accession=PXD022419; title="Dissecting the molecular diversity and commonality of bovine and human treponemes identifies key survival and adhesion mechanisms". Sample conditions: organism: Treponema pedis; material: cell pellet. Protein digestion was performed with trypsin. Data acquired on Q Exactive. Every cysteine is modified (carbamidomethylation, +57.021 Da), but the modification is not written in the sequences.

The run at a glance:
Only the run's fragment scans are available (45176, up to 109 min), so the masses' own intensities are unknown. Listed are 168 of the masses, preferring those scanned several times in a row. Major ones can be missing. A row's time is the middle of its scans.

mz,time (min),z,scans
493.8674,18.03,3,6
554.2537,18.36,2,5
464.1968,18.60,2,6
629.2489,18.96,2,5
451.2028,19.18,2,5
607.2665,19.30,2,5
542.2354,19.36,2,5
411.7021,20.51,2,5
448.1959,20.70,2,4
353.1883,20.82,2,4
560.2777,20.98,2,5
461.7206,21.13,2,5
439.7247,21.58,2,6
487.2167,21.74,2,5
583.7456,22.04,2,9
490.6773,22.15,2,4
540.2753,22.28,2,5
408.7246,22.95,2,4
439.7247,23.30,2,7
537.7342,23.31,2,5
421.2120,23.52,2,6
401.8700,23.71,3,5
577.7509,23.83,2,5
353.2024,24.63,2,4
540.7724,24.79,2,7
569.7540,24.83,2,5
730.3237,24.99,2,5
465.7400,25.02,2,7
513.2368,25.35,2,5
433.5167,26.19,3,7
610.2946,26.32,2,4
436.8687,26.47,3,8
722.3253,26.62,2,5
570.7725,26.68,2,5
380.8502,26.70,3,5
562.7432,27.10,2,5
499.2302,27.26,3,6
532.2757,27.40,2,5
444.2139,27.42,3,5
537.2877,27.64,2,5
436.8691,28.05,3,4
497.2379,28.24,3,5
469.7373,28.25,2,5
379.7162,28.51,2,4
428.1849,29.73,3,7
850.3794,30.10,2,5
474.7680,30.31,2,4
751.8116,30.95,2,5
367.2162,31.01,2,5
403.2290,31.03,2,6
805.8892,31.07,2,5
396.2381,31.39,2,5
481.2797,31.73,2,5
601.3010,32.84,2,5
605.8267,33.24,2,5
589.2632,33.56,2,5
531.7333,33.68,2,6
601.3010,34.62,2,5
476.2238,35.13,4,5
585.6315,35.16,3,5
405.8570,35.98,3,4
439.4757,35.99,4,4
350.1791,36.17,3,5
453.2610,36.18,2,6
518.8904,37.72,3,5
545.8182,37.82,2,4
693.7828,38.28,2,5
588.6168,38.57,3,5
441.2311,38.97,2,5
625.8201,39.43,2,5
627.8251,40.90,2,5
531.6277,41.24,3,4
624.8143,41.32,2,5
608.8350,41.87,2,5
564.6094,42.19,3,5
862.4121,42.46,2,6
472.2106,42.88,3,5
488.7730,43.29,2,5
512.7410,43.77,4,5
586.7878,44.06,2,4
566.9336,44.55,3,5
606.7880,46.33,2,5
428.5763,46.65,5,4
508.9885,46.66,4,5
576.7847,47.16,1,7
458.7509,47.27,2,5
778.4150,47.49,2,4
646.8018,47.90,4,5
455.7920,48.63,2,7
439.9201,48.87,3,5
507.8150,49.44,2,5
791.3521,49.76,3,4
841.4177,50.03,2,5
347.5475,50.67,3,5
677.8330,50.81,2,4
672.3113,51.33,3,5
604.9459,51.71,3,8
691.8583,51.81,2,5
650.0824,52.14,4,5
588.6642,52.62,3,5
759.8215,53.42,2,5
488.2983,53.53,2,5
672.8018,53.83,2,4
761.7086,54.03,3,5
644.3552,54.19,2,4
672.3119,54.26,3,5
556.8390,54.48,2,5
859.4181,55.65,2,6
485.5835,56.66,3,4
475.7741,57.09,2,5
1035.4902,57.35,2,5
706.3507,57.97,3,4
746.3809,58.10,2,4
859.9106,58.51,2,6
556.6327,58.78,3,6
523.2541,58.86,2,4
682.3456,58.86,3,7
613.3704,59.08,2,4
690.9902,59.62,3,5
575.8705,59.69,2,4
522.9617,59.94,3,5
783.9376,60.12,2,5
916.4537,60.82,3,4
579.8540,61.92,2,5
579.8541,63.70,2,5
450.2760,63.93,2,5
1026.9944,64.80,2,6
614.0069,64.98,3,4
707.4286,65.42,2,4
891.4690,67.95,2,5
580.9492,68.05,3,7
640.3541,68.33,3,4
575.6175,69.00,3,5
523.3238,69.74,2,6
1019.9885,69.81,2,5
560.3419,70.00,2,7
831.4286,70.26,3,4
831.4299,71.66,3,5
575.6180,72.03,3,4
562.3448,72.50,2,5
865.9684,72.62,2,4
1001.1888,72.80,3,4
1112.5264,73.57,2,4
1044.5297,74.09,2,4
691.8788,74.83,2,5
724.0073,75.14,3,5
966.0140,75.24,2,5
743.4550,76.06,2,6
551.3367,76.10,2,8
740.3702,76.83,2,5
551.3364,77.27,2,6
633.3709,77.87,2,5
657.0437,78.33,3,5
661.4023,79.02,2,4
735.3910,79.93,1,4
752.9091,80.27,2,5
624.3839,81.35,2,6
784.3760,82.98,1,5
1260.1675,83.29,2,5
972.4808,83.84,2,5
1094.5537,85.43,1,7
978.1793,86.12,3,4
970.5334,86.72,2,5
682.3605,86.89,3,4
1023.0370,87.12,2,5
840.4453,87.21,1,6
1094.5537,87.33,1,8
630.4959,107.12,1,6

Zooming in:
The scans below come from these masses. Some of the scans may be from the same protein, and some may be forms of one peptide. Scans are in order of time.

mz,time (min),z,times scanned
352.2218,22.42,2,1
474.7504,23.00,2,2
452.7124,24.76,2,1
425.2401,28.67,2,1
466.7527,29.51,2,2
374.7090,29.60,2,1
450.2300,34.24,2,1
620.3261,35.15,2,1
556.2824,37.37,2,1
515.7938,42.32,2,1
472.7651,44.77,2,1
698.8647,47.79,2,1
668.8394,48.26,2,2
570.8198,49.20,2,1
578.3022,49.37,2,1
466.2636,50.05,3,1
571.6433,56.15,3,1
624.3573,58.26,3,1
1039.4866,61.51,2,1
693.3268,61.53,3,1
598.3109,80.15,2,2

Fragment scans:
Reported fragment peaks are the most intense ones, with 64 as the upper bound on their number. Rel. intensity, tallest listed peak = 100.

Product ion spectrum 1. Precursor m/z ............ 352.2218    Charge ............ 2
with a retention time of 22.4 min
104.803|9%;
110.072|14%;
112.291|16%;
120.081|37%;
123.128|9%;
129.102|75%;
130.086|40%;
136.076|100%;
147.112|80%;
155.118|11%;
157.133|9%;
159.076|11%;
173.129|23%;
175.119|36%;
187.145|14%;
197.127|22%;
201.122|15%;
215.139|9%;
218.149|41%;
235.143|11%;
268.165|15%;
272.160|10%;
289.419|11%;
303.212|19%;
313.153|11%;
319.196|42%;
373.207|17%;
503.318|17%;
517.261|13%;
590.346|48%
Fragment ions: 147.112 y1, 218.149 y2, 319.196 y3, 503.318 y5, 590.346 y6, 201.122 b2, 272.160 b3, 129.102 y1-18, 130.086 y1-17, 173.129 a2, 159.076 internal-SA, 187.145 internal-LT-28, 197.127 internal-LT-18, 215.139 internal-LT, 373.207 internal-SALT
Peptide: LSALTAK
Estimated confidence: fairly confident, 90%
Source protein: TPR protein (TPE_1922, S6A4F4, Treponema pedis)

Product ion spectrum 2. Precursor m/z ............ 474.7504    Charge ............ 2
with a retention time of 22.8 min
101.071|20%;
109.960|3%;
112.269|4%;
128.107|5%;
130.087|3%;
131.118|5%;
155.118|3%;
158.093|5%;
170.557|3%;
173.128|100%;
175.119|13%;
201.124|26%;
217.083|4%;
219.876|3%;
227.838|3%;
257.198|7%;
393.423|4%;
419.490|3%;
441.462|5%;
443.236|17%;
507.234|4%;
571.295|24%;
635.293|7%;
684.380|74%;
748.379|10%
Fragment ions: 175.119 y1, 507.234 y4, 635.293 y5, 748.379 y6, 201.124 b2, 158.093 y1-17, 443.236 y4-64, 571.295 y5-64, 684.380 y6-64, 173.128 a2, 101.071 imm(Q)
Peptide: TVLQNAM[Oxidation]R
Estimated confidence: confident, 98%
Source protein: Arginine--tRNA ligase (argS, S6A824, Treponema pedis)

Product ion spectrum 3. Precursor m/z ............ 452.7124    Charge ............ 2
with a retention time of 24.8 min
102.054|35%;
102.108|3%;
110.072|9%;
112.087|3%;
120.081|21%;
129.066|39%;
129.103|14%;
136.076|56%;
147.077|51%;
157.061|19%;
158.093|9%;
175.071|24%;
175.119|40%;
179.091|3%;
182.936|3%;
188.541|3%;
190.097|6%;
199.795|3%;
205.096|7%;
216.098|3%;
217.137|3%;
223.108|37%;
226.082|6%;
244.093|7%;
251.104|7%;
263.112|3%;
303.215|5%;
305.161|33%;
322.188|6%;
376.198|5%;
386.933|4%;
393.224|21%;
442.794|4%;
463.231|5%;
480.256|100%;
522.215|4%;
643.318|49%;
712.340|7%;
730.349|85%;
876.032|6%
Fragment ions: 175.119 y1, 322.188 y2, 393.224 y3, 480.256 y4, 643.318 y5, 730.349 y6, 175.071 b2, 158.093 y1-17, 305.161 y2-17, 376.198 y3-17, 463.231 y4-17, 712.340 y6-18, 157.061 b2-18, 244.093 b3-18, 147.077 a2, 223.108 internal-SY-28, 251.104 internal-SY, 112.087 imm(R-17), 120.081 imm(F), 136.076 imm(Y)
Peptide: SSSYSAFR
Estimated confidence: confident, 99%
Source protein: TPR protein (TPE_1922, S6A4F4, Treponema pedis)

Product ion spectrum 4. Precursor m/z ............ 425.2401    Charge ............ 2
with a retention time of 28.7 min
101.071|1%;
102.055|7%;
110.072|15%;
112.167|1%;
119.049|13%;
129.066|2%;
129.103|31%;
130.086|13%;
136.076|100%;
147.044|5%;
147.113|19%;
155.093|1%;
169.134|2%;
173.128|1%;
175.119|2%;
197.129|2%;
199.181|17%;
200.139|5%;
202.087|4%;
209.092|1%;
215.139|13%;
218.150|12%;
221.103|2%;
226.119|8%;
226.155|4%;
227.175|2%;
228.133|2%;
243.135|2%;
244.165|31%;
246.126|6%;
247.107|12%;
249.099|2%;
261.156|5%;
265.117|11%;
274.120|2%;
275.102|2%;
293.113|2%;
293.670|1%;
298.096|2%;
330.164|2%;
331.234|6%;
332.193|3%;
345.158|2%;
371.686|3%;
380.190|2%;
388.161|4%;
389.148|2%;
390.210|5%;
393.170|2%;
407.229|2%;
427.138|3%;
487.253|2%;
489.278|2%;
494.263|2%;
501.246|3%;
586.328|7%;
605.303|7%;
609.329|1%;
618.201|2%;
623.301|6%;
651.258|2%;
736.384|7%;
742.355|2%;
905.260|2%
Fragment ions: 147.113 y1, 244.165 y2, 407.229 y3, 494.263 y4, 623.301 y5, 736.384 y6, 227.175 b2, 129.103 y1-18, 130.086 y1-17, 226.155 y2-18, 390.210 y3-17, 605.303 y5-18, 199.181 a2, 215.139 internal-LE-28, 243.135 internal-LE, 330.164 internal-LES, 102.055 imm(E), 136.076 imm(Y)
Peptide: LLESYPK
Estimated confidence: confident, 99%
Source protein: TPR protein (TPE_1922, S6A4F4, Treponema pedis)

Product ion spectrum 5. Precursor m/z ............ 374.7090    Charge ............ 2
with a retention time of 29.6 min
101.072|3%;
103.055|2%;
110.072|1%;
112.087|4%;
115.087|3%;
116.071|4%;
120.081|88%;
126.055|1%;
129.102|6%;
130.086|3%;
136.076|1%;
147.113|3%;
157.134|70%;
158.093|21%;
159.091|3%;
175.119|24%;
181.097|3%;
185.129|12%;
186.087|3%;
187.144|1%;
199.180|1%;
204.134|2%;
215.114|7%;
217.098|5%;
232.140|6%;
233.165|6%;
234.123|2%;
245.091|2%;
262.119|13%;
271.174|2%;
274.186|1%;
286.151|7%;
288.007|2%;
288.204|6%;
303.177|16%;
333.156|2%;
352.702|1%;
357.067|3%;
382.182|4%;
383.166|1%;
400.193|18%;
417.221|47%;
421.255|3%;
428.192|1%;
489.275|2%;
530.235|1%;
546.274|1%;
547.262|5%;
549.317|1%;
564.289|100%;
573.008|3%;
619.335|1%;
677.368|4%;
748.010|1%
Fragment ions: 175.119 y1, 232.140 y2, 303.177 y3, 417.221 y4, 564.289 y5, 677.368 y6, 185.129 b2, 158.093 y1-17, 215.114 y2-17, 286.151 y3-17, 400.193 y4-17, 547.262 y5-17, 157.134 a2, 186.087 internal-NA, 234.123 internal-FN-28, 262.119 internal-FN, 333.156 internal-FNA, 112.087 imm(R-17), 120.081 imm(F)
Peptide: ALFNAGR
Estimated confidence: confident, 99%
Source protein: TPR protein (TPE_1922, S6A4F4, Treponema pedis)

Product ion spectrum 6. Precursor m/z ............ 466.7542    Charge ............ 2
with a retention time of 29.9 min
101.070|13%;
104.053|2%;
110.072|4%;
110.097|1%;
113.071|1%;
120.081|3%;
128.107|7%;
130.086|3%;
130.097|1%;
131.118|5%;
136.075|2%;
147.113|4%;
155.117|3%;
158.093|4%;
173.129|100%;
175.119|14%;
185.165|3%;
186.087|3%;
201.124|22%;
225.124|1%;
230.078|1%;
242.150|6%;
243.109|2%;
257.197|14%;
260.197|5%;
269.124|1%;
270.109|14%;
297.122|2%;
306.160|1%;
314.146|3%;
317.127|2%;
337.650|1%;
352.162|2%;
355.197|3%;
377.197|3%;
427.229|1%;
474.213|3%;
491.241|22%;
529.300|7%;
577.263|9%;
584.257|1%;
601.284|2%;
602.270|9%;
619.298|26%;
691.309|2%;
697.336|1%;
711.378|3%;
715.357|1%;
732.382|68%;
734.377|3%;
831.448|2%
Compared with scan 2, this peptide measures about 15.99 Da lighter. Recurring here: scan 2's b2 and y1. Shifted by that mass: that scan's y4 to 491.241, y5 to 619.298, y6 to 732.382.
Fragment ions: 175.119 y1, 306.160 y2, 377.197 y3, 491.241 y4, 619.298 y5, 732.382 y6, 831.448 y7, 201.124 b2, 158.093 y1-17, 474.213 y4-17, 602.270 y5-17, 715.357 y6-17, 173.129 a2, 186.087 internal-NA, 242.150 internal-LQ, 243.109 internal-QN, 314.146 internal-QNA, 317.127 internal-NAM, 427.229 internal-LQNA, 101.070 imm(Q), 104.053 imm(M)
Peptide: TVLQNAMR
Estimated confidence: confident, 99%
Source protein: Arginine--tRNA ligase (argS, S6A824, Treponema pedis)

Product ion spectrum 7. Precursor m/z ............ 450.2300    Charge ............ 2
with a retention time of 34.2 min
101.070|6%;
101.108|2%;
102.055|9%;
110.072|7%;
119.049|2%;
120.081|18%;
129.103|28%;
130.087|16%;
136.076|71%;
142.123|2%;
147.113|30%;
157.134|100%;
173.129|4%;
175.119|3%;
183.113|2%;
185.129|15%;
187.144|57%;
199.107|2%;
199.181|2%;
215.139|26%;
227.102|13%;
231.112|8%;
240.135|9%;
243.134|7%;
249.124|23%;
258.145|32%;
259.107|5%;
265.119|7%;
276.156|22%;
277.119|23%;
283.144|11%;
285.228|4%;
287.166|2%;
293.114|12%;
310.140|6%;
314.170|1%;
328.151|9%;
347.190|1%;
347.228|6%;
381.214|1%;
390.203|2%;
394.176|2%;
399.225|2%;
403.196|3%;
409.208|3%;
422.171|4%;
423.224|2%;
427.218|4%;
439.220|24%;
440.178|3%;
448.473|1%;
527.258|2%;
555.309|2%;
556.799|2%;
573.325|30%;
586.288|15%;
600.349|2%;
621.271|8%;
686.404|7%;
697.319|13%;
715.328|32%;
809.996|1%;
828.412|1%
Fragment ions: 147.113 y1, 276.156 y2, 439.220 y3, 586.288 y4, 715.328 y5, 828.412 y6, 185.129 b2, 314.170 b3, 129.103 y1-18, 130.087 y1-17, 258.145 y2-18, 697.319 y5-18, 157.134 a2, 215.139 internal-LE-28, 243.134 internal-LE, 249.124 internal-EF-28, 259.107 internal-EF-18, 265.119 internal-YE-28, 277.119 internal-EF, 293.114 internal-YE, 390.203 internal-LEF, 101.108 imm(K), 102.055 imm(E), 120.081 imm(F), 136.076 imm(Y)
Peptide: ALEFYEK
Estimated confidence: confident, 98%
Source protein: TPR protein (TPE_1922, S6A4F4, Treponema pedis)

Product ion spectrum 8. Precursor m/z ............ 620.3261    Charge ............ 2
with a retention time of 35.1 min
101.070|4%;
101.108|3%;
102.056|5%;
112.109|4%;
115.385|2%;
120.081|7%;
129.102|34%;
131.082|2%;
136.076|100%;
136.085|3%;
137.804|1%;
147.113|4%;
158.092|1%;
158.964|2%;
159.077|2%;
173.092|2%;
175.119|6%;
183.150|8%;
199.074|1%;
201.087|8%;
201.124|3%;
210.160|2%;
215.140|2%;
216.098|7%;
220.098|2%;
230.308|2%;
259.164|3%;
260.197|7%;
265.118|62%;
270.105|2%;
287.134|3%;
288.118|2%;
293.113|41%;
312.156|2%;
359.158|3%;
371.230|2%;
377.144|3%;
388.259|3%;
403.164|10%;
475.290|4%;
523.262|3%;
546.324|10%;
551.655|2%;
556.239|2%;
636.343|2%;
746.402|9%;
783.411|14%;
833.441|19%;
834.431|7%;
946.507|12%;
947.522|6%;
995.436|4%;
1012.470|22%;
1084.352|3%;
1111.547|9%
Fragment ions: 175.119 y1, 523.262 y4, 636.343 y5, 783.411 y6, 1012.470 y8, 1111.547 y9, 158.092 y1-17, 210.160 b2-18, 101.108 a1, 377.144 internal-NDF, 120.081 imm(F), 136.076 imm(Y)
Peptide: KVNDFLYANR
Estimated confidence: confident, 99%
Source protein: TPR protein (TPE_1922, S6A4F4, Treponema pedis)

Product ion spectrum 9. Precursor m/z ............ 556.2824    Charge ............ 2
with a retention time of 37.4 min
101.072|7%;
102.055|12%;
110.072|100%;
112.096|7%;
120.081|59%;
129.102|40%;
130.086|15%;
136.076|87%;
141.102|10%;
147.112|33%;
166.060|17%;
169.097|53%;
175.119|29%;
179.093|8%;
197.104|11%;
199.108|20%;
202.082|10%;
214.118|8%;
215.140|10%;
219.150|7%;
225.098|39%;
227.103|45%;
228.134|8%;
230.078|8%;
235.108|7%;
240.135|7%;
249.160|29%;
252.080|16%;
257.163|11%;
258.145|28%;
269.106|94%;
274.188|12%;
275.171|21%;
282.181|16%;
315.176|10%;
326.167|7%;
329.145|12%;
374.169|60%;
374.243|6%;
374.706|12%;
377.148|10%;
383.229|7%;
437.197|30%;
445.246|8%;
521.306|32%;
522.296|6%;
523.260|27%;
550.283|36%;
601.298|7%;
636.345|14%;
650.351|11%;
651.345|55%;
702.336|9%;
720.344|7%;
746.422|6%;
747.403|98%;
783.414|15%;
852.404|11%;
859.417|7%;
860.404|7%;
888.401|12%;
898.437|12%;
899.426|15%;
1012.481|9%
Relative to scan 8, the neutral mass is about 128.09 Da lighter. The peaks in common include scan 8's y1, y4, y5, y6 and y8.
Fragment ions: 175.119 y1, 523.260 y4, 636.345 y5, 783.414 y6, 898.437 y7, 1012.481 y8, 214.118 b2, 329.145 b3, 120.081 imm(F), 136.076 imm(Y)
Peptide: VNDFLYANR
Estimated confidence: confident, 99%
Source protein: TPR protein (TPE_1922, S6A4F4, Treponema pedis)

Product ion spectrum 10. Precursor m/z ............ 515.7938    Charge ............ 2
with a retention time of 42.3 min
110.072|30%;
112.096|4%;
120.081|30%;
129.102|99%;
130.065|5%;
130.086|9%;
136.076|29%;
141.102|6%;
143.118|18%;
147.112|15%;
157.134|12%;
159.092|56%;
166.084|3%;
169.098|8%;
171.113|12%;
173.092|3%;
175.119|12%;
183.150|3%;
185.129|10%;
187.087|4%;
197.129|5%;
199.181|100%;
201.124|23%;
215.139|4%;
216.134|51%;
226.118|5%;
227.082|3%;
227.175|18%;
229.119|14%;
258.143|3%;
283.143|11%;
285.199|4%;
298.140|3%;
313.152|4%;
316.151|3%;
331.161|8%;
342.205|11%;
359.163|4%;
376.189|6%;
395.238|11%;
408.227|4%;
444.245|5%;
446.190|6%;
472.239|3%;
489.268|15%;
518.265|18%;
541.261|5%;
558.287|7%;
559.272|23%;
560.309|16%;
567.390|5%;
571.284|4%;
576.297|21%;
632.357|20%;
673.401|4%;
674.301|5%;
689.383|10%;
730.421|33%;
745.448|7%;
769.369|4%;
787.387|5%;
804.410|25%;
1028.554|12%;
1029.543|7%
Fragment ions: 489.268 y4, 576.297 y5, 689.383 y6, 804.410 y7, 227.175 b2, 342.205 b3, 229.119 y2-17, 472.239 y4-17, 558.287 y5-18, 559.272 y5-17, 787.387 y7-17, 199.181 a2, 298.140 internal-DIS-18, 313.152 internal-SKD-18, 316.151 internal-DIS, 331.161 internal-SKD, 444.245 internal-DISK
Peptide: IIDISKDNL
Estimated confidence: leaning, 75%
Source protein: TPR protein (TPE_1922, S6A4F4, Treponema pedis), if the peptide is right

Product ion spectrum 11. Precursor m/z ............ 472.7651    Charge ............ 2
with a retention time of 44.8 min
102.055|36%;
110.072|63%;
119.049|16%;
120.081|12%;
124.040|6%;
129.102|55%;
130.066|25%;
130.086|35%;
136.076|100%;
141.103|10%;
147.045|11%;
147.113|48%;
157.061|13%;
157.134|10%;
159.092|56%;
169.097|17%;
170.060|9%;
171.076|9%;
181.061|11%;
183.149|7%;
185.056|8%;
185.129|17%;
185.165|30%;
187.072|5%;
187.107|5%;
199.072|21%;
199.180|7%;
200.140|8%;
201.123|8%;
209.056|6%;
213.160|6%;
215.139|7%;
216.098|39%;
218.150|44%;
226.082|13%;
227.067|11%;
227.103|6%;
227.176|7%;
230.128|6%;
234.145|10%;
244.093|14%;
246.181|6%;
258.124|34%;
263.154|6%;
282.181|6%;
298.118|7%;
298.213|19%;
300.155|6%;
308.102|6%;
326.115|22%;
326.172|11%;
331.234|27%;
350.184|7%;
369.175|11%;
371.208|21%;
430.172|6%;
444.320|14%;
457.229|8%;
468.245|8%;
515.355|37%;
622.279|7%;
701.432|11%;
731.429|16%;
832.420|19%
Fragment ions: 147.113 y1, 218.150 y2, 331.234 y3, 444.320 y4, 515.355 y5, 701.432 y6, 244.093 b2, 430.172 b3, 129.102 y1-18, 130.086 y1-17, 200.140 y2-18, 201.123 y2-17, 226.082 b2-18, 227.067 b2-17, 216.098 a2, 298.213 internal-ALL, 371.208 internal-WAL, 102.055 imm(E), 159.092 imm(W)
Peptide: NEWALLAK
Estimated confidence: confident, 99%
Source protein: TPR protein (TPE_1922, S6A4F4, Treponema pedis)

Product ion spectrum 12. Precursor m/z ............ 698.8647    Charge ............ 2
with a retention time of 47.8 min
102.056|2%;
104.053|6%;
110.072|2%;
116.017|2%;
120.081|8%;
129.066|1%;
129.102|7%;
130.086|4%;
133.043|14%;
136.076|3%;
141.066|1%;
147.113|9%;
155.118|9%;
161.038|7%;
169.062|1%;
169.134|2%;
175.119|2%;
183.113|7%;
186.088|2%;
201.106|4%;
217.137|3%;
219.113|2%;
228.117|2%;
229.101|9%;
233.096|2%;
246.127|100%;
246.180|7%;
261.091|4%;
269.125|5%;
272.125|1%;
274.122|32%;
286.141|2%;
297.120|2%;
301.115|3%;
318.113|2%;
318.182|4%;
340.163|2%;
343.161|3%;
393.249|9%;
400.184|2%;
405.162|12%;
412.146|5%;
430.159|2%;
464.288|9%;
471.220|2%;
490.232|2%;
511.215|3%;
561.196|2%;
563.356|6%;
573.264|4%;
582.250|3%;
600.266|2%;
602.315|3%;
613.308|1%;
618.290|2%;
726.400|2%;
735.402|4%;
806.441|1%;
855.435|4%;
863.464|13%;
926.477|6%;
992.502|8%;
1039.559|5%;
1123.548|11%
Fragment ions: 175.119 y1, 613.308 y4, 726.400 y5, 855.435 y6, 926.477 y7, 1039.559 y8, 186.088 b2, 169.062 b2-17, 269.125 b3-18, 340.163 b4-18, 102.056 imm(E), 120.081 imm(F), 136.076 imm(Y)
Peptide: ANTAIAEIYFQR
Estimated confidence: fairly confident, 90%
Source protein: TPR protein (TPE_1922, S6A4F4, Treponema pedis)
Apparently also in the isolation window: CLMEGAGDVAFVK (2+), giving 147.113 y1, 246.180 y2, 274.122 b2, 393.249 y3, 405.162 b3, 464.288 y4, 563.356 y5, 735.402 y7, 806.441 y8, 863.464 y9, 992.502 y10, 1123.548 y11

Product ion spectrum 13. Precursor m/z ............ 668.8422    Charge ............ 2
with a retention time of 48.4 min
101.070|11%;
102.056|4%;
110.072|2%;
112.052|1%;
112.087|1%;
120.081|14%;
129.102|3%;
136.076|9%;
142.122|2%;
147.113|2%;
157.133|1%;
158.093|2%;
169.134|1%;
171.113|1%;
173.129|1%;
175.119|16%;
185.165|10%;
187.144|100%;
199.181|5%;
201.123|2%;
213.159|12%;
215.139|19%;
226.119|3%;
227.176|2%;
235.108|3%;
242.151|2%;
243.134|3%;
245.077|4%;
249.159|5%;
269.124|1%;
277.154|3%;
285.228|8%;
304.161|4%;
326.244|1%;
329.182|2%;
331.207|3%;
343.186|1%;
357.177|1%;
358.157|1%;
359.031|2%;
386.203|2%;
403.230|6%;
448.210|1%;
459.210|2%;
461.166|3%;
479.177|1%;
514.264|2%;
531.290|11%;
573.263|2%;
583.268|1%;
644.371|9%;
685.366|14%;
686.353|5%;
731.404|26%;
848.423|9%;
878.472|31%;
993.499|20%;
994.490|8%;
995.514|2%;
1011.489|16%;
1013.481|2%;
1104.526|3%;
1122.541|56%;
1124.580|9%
Fragment ions: 175.119 y1, 304.161 y2, 403.230 y3, 531.290 y4, 644.371 y5, 731.404 y6, 878.472 y7, 993.499 y8, 1122.541 y9, 215.139 b2, 459.210 b4, 158.093 y1-17, 386.203 y3-17, 514.264 y4-17, 1104.526 y9-18, 187.144 a2, 173.129 internal-SI-28, 201.123 internal-SI, 235.108 internal-FS, 242.151 internal-IQ, 243.134 internal-LE, 245.077 internal-ED, 329.182 internal-SIQ, 357.177 internal-QVE, 479.177 internal-EDFS, 101.070 imm(Q), 102.056 imm(E), 112.087 imm(R-17), 120.081 imm(F)
Peptide: TLEDFSIQVER
Estimated confidence: confident, 99%
Source protein: Arginine--tRNA ligase (argS, S6A824, Treponema pedis)
Apparently also in the isolation window: LVIYYPQEVGR (2+), giving 213.159 b2, 326.244 b3, 331.207 y3, 685.366 y6, 848.423 y7, 1011.489 y8, 1124.580 y9

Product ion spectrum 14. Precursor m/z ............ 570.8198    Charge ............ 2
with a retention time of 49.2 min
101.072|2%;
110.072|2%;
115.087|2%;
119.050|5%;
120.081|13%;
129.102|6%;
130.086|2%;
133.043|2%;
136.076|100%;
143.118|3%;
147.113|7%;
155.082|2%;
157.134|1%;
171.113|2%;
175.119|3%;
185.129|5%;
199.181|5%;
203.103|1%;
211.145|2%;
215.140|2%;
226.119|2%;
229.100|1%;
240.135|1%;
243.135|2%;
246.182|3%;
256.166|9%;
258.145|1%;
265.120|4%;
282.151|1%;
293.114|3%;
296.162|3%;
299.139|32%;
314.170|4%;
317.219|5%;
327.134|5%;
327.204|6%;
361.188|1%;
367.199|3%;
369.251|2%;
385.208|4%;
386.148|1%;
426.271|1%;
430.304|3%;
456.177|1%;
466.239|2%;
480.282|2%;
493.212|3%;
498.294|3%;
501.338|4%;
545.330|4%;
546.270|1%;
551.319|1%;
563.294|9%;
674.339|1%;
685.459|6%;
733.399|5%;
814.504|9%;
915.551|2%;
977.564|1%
Fragment ions: 147.113 y1, 246.182 y2, 317.219 y3, 430.304 y4, 501.338 y5, 685.459 y7, 814.504 y8, 977.564 y9, 327.134 b2, 456.177 b3, 129.102 y1-18, 130.086 y1-17, 480.282 y9-18(2+), 299.139 a2, 143.118 internal-AV-28, 157.134 internal-LA-28, 171.113 internal-AV, 185.129 internal-LA, 215.140 internal-EL-28, 243.135 internal-EL, 256.166 internal-LAA, 265.120 internal-YE-28, 293.114 internal-YE, 296.162 internal-ELA-18, 314.170 internal-ELA, 327.204 internal-AALA, 369.251 internal-LAAL, 385.208 internal-ELAA, 136.076 imm(Y)
Peptide: YYELAALAVK
Estimated confidence: confident, 99%
Source protein: TPR protein (TPE_1922, S6A4F4, Treponema pedis)

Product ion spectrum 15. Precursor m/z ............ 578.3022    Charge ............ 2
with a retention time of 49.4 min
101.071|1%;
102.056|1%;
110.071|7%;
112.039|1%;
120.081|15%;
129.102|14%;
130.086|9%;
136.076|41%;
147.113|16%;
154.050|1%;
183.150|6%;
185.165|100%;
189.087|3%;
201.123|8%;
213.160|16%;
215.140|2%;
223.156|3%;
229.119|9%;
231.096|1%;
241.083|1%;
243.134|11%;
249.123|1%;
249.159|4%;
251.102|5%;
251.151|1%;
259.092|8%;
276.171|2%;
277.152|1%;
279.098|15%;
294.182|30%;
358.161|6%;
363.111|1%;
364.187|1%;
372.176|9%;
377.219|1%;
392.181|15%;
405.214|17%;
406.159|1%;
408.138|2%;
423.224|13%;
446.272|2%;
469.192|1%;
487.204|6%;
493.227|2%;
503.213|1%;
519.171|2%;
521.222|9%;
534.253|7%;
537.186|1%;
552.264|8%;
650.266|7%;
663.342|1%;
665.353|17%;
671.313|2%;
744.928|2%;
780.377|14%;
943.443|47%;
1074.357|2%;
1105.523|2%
Fragment ions: 147.113 y1, 294.182 y2, 423.224 y3, 552.264 y4, 665.353 y5, 780.377 y6, 943.443 y7, 213.160 b2, 129.102 y1-18, 130.086 y1-17, 276.171 y2-18, 277.152 y2-17, 405.214 y3-18, 534.253 y4-18, 185.165 a2, 201.123 internal-DL-28, 215.140 internal-LE-28, 229.119 internal-DL, 231.096 internal-EE-28, 241.083 internal-EE-18, 243.134 internal-LE, 251.102 internal-YD-28, 259.092 internal-EE, 279.098 internal-YD, 358.161 internal-DLE, 372.176 internal-LEE, 392.181 internal-IYD, 406.159 internal-EEF, 487.204 internal-DLEE, 521.222 internal-YDLE, 102.056 imm(E), 120.081 imm(F), 136.076 imm(Y)
Peptide: VIYDLEEFK
Estimated confidence: confident, 99%
Source protein: TPR protein (TPE_1922, S6A4F4, Treponema pedis)

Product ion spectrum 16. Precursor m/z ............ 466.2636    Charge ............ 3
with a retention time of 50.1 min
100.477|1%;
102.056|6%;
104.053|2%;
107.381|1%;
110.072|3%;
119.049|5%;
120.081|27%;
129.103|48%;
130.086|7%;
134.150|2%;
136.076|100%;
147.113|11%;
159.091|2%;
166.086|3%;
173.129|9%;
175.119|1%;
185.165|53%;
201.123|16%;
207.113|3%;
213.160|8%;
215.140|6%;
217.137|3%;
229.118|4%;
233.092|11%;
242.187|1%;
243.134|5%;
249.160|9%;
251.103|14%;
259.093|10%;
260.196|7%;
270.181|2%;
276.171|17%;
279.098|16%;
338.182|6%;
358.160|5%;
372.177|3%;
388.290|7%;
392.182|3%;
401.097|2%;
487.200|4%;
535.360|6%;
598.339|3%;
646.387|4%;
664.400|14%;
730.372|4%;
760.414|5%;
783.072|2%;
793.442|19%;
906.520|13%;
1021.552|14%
Compared with scan 15, the neutral mass is about 241.18 Da heavier. Recurring here: that scan's b2 and y1. Shifted by that mass: that scan's y2 to 535.360 (y4 here), y3 to 664.400 (y5 here), y4 to 793.442 (y6 here), y5 to 906.520 (y7 here), y6 to 1021.552 (y8 here).
Fragment ions: 147.113 y1, 260.196 y2, 388.290 y3, 535.360 y4, 664.400 y5, 793.442 y6, 906.520 y7, 1021.552 y8, 213.160 b2, 129.103 y1-18, 130.086 y1-17, 242.187 y2-18, 646.387 y5-18, 185.165 a2, 201.123 internal-DL-28, 215.140 internal-LE-28, 229.118 internal-DL, 243.134 internal-LE, 251.103 internal-YD-28, 259.093 internal-EE, 276.171 internal-FK, 279.098 internal-YD, 358.160 internal-DLE, 372.177 internal-LEE, 392.182 internal-IYD, 487.200 internal-DLEE, 102.056 imm(E), 120.081 imm(F), 136.076 imm(Y)
Peptide: VIYDLEEFKLK
Estimated confidence: confident, 99%
Source protein: TPR protein (TPE_1922, S6A4F4, Treponema pedis)

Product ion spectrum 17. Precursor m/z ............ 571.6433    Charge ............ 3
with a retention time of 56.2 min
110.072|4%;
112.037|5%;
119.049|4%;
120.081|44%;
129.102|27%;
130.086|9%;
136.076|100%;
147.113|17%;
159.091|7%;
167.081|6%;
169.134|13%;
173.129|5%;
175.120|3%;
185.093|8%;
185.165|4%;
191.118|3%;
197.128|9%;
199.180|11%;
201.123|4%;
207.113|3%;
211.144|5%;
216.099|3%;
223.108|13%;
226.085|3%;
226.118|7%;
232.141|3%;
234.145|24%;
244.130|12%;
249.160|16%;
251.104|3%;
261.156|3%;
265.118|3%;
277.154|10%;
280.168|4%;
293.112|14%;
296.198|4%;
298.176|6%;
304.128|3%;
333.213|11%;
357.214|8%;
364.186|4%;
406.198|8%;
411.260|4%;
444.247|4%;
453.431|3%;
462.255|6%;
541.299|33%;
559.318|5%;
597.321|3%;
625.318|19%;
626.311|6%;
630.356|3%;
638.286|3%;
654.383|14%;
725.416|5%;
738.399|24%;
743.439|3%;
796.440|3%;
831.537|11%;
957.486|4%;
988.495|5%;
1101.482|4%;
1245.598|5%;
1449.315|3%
Fragment ions: 147.113 y1, 234.145 y2, 333.213 y3, 462.255 y4, 625.318 y5, 738.399 y6, 988.495 y8, 244.130 b2, 541.299 b5, 654.383 b6, 725.416 b7, 129.102 y1-18, 130.086 y1-17, 444.247 y4-18, 226.118 b2-18, 167.081 internal-PS-18, 173.129 internal-SI-28, 185.093 internal-PS, 201.123 internal-SI, 223.108 internal-SY-28, 249.160 internal-YL-28, 251.104 internal-SY, 265.118 internal-YE-28, 277.154 internal-YL, 293.112 internal-YE, 298.176 internal-PSI, 364.186 internal-SYL, 406.198 internal-LYE, 411.260 internal-PSIL, 136.076 imm(Y)
Peptide: KDPSILASYLYEVSK
Estimated confidence: confident, 99%
Source protein: Arginine--tRNA ligase (argS, S6A824, Treponema pedis)

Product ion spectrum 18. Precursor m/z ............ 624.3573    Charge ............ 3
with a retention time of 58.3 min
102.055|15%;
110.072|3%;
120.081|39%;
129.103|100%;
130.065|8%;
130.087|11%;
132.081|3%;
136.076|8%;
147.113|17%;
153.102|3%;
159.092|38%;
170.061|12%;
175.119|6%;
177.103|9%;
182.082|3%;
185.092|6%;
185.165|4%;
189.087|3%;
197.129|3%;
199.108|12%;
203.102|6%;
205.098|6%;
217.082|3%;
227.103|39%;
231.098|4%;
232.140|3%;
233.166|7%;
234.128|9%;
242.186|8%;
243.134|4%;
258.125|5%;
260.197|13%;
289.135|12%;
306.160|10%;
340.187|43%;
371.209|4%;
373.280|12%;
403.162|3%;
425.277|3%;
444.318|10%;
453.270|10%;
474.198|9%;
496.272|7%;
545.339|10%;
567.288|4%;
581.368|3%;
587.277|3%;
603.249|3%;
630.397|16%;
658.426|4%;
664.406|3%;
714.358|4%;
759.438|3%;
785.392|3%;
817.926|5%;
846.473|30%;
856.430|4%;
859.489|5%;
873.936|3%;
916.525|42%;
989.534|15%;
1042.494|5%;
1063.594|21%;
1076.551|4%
Fragment ions: 147.113 y1, 260.197 y2, 373.280 y3, 444.318 y4, 630.397 y5, 759.438 y6, 846.473 y7, 242.186 b2, 581.368 b5, 129.103 y1-18, 130.087 y1-17, 340.187 internal-PEL, 371.209 internal-WAL, 403.162 internal-SEW, 453.270 internal-PELL, 474.198 internal-SEWA, 102.055 imm(E), 159.092 imm(W)
Peptide: LKPELLTTESEWALLK
Estimated confidence: confident, 99%
Source protein: Arginine--tRNA ligase (argS, S6A824, Treponema pedis)
Apparently also in the isolation window: WFGSNISLIGR (2+), giving 175.119 y1, 232.140 y2, 545.339 y5, 658.426 y6, 916.525 y9, 1063.594 y10

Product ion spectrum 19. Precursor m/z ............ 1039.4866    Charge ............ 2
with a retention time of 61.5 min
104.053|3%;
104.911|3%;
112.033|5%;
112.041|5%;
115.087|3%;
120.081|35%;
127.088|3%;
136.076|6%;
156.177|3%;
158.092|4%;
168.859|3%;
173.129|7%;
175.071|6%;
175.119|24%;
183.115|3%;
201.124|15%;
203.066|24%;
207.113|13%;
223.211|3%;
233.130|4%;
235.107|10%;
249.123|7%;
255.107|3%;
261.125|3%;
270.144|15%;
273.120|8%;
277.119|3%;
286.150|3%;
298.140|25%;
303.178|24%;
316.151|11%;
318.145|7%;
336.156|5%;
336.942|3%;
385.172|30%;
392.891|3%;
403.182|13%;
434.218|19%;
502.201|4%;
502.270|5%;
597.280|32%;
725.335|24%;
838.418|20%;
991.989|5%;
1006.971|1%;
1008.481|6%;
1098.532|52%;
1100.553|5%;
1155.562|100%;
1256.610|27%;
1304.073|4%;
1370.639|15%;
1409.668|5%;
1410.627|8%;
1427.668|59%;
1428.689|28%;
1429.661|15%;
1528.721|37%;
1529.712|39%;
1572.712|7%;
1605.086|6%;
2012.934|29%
Fragment ions: 175.119 y1, 303.178 y3, 434.218 y4, 597.280 y5, 725.335 y6, 838.418 y7, 1098.532 y9, 1155.562 y10, 1256.610 y11, 1370.639 y12, 1427.668 y13, 1528.721 y14, 203.066 b2, 316.151 b3, 403.182 b4, 158.092 y1-17, 286.150 y3-17, 1409.668 y13-18, 1410.627 y13-17, 298.140 b3-18, 385.172 b4-18, 175.071 a2, 173.129 internal-SL-28, 183.115 internal-SL-18, 201.124 internal-SL, 207.113 internal-SF-28, 233.130 internal-PY-28, 235.107 internal-SF, 249.123 internal-FT, 255.107 internal-TGN-18, 261.125 internal-PY, 273.120 internal-TGN, 318.145 internal-GPY, 336.156 internal-SFT, 104.053 imm(M), 120.081 imm(F), 136.076 imm(Y), 1529.712 y14 M+1
Peptide: DSLSFTGNTGPYLQYMGAR
Estimated confidence: confident, 99%
Source protein: Arginine--tRNA ligase (argS, S6A824, Treponema pedis)

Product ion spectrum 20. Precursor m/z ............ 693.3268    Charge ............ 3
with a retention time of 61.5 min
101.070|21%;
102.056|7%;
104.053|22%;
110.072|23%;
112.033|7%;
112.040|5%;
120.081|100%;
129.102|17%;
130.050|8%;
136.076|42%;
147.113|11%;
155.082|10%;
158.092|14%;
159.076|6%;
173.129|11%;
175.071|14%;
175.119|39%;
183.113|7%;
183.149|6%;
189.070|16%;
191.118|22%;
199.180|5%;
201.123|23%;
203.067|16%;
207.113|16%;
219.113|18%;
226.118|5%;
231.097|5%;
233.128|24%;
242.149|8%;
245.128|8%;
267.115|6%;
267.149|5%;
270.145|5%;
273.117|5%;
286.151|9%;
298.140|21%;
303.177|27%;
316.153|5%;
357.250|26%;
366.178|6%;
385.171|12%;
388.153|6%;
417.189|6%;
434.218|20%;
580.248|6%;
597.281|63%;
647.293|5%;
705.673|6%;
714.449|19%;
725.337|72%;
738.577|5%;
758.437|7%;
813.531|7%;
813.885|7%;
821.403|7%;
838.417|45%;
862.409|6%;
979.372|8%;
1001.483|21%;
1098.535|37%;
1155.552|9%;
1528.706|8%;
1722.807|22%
Same neutral mass as scan 19, at another charge and at about the same time. Recurring here: that scan's y3, y4, y5, y6, y7, y9, y10 and y14.
Fragment ions: 175.119 y1, 303.177 y3, 434.218 y4, 597.281 y5, 725.337 y6, 838.417 y7, 1001.483 y8, 1098.535 y9, 1155.552 y10, 1528.706 y14, 203.067 b2, 316.153 b3, 158.092 y1-17, 286.151 y3-17, 417.189 y4-17, 580.248 y5-17, 821.403 y7-17, 298.140 b3-18, 385.171 b4-18, 175.071 a2, 155.082 internal-GP, 159.076 internal-TG, 173.129 internal-SL-28, 183.113 internal-SL-18, 189.070 internal-MG, 201.123 internal-SL, 242.149 internal-LQ, 273.117 internal-TGN, 101.070 imm(Q), 104.053 imm(M), 120.081 imm(F), 136.076 imm(Y)
Peptide: DSLSFTGNTGPYLQYMGAR
Estimated confidence: confident, 99%
Source protein: Arginine--tRNA ligase (argS, S6A824, Treponema pedis)

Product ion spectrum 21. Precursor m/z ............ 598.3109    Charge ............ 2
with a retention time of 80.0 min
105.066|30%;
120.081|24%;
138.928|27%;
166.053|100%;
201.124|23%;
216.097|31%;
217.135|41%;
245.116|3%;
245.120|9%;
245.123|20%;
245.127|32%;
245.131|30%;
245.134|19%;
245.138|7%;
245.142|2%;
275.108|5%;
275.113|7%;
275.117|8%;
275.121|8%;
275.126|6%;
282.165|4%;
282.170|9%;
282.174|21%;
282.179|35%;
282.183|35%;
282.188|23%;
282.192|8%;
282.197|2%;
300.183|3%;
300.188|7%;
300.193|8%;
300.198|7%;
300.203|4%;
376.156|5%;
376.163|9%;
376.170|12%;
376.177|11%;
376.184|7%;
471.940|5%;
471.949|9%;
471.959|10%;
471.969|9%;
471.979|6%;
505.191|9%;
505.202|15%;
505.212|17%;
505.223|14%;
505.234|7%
Fragment ions: -
Peptide: no reliable match

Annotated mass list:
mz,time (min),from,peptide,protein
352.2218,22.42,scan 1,LSALTAK,TPR protein (S6A4F4)
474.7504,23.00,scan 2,TVLQNAM[Oxidation]R,argS
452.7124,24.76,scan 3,SSSYSAFR,TPR protein (S6A4F4)
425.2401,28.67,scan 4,LLESYPK,TPR protein (S6A4F4)
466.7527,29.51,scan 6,TVLQNAMR,argS
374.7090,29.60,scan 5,ALFNAGR,TPR protein (S6A4F4)
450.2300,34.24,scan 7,ALEFYEK,TPR protein (S6A4F4)
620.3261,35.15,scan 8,KVNDFLYANR,TPR protein (S6A4F4)
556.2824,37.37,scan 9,VNDFLYANR,TPR protein (S6A4F4)
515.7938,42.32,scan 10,IIDISKDNL (uncertain),"TPR protein (S6A4F4), if the peptide is right"
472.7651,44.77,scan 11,NEWALLAK,TPR protein (S6A4F4)
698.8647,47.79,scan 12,ANTAIAEIYFQR,TPR protein (S6A4F4)
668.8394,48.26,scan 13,TLEDFSIQVER,argS
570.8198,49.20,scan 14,YYELAALAVK,TPR protein (S6A4F4)
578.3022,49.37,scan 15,VIYDLEEFK,TPR protein (S6A4F4)
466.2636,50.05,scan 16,VIYDLEEFKLK,TPR protein (S6A4F4)
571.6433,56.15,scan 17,KDPSILASYLYEVSK,argS
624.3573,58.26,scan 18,LKPELLTTESEWALLK,argS
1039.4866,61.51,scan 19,DSLSFTGNTGPYLQYMGAR,argS
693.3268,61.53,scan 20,DSLSFTGNTGPYLQYMGAR,argS
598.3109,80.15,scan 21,no label,-

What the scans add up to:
- Scans 1, 3, 4, 5, 7, 8, 9, 11, 12, 14, 15 and 16: 12 peptides of TPR protein (TPE_1922, S6A4F4, Treponema pedis). These scans cover residues 14-23, 61-71, 110-116, 118-137, 146-155, 180-186, 199-205 and 223-237 of its 248 residues. Scan 10 may belong here too.
- Scans 2, 6, 13, 17, 18, 19 and 20: 5 peptides of Arginine--tRNA ligase (argS, S6A824, Treponema pedis). These scans cover residues 456-474, 496-522, 527-541 and 573-580 of its 590 residues.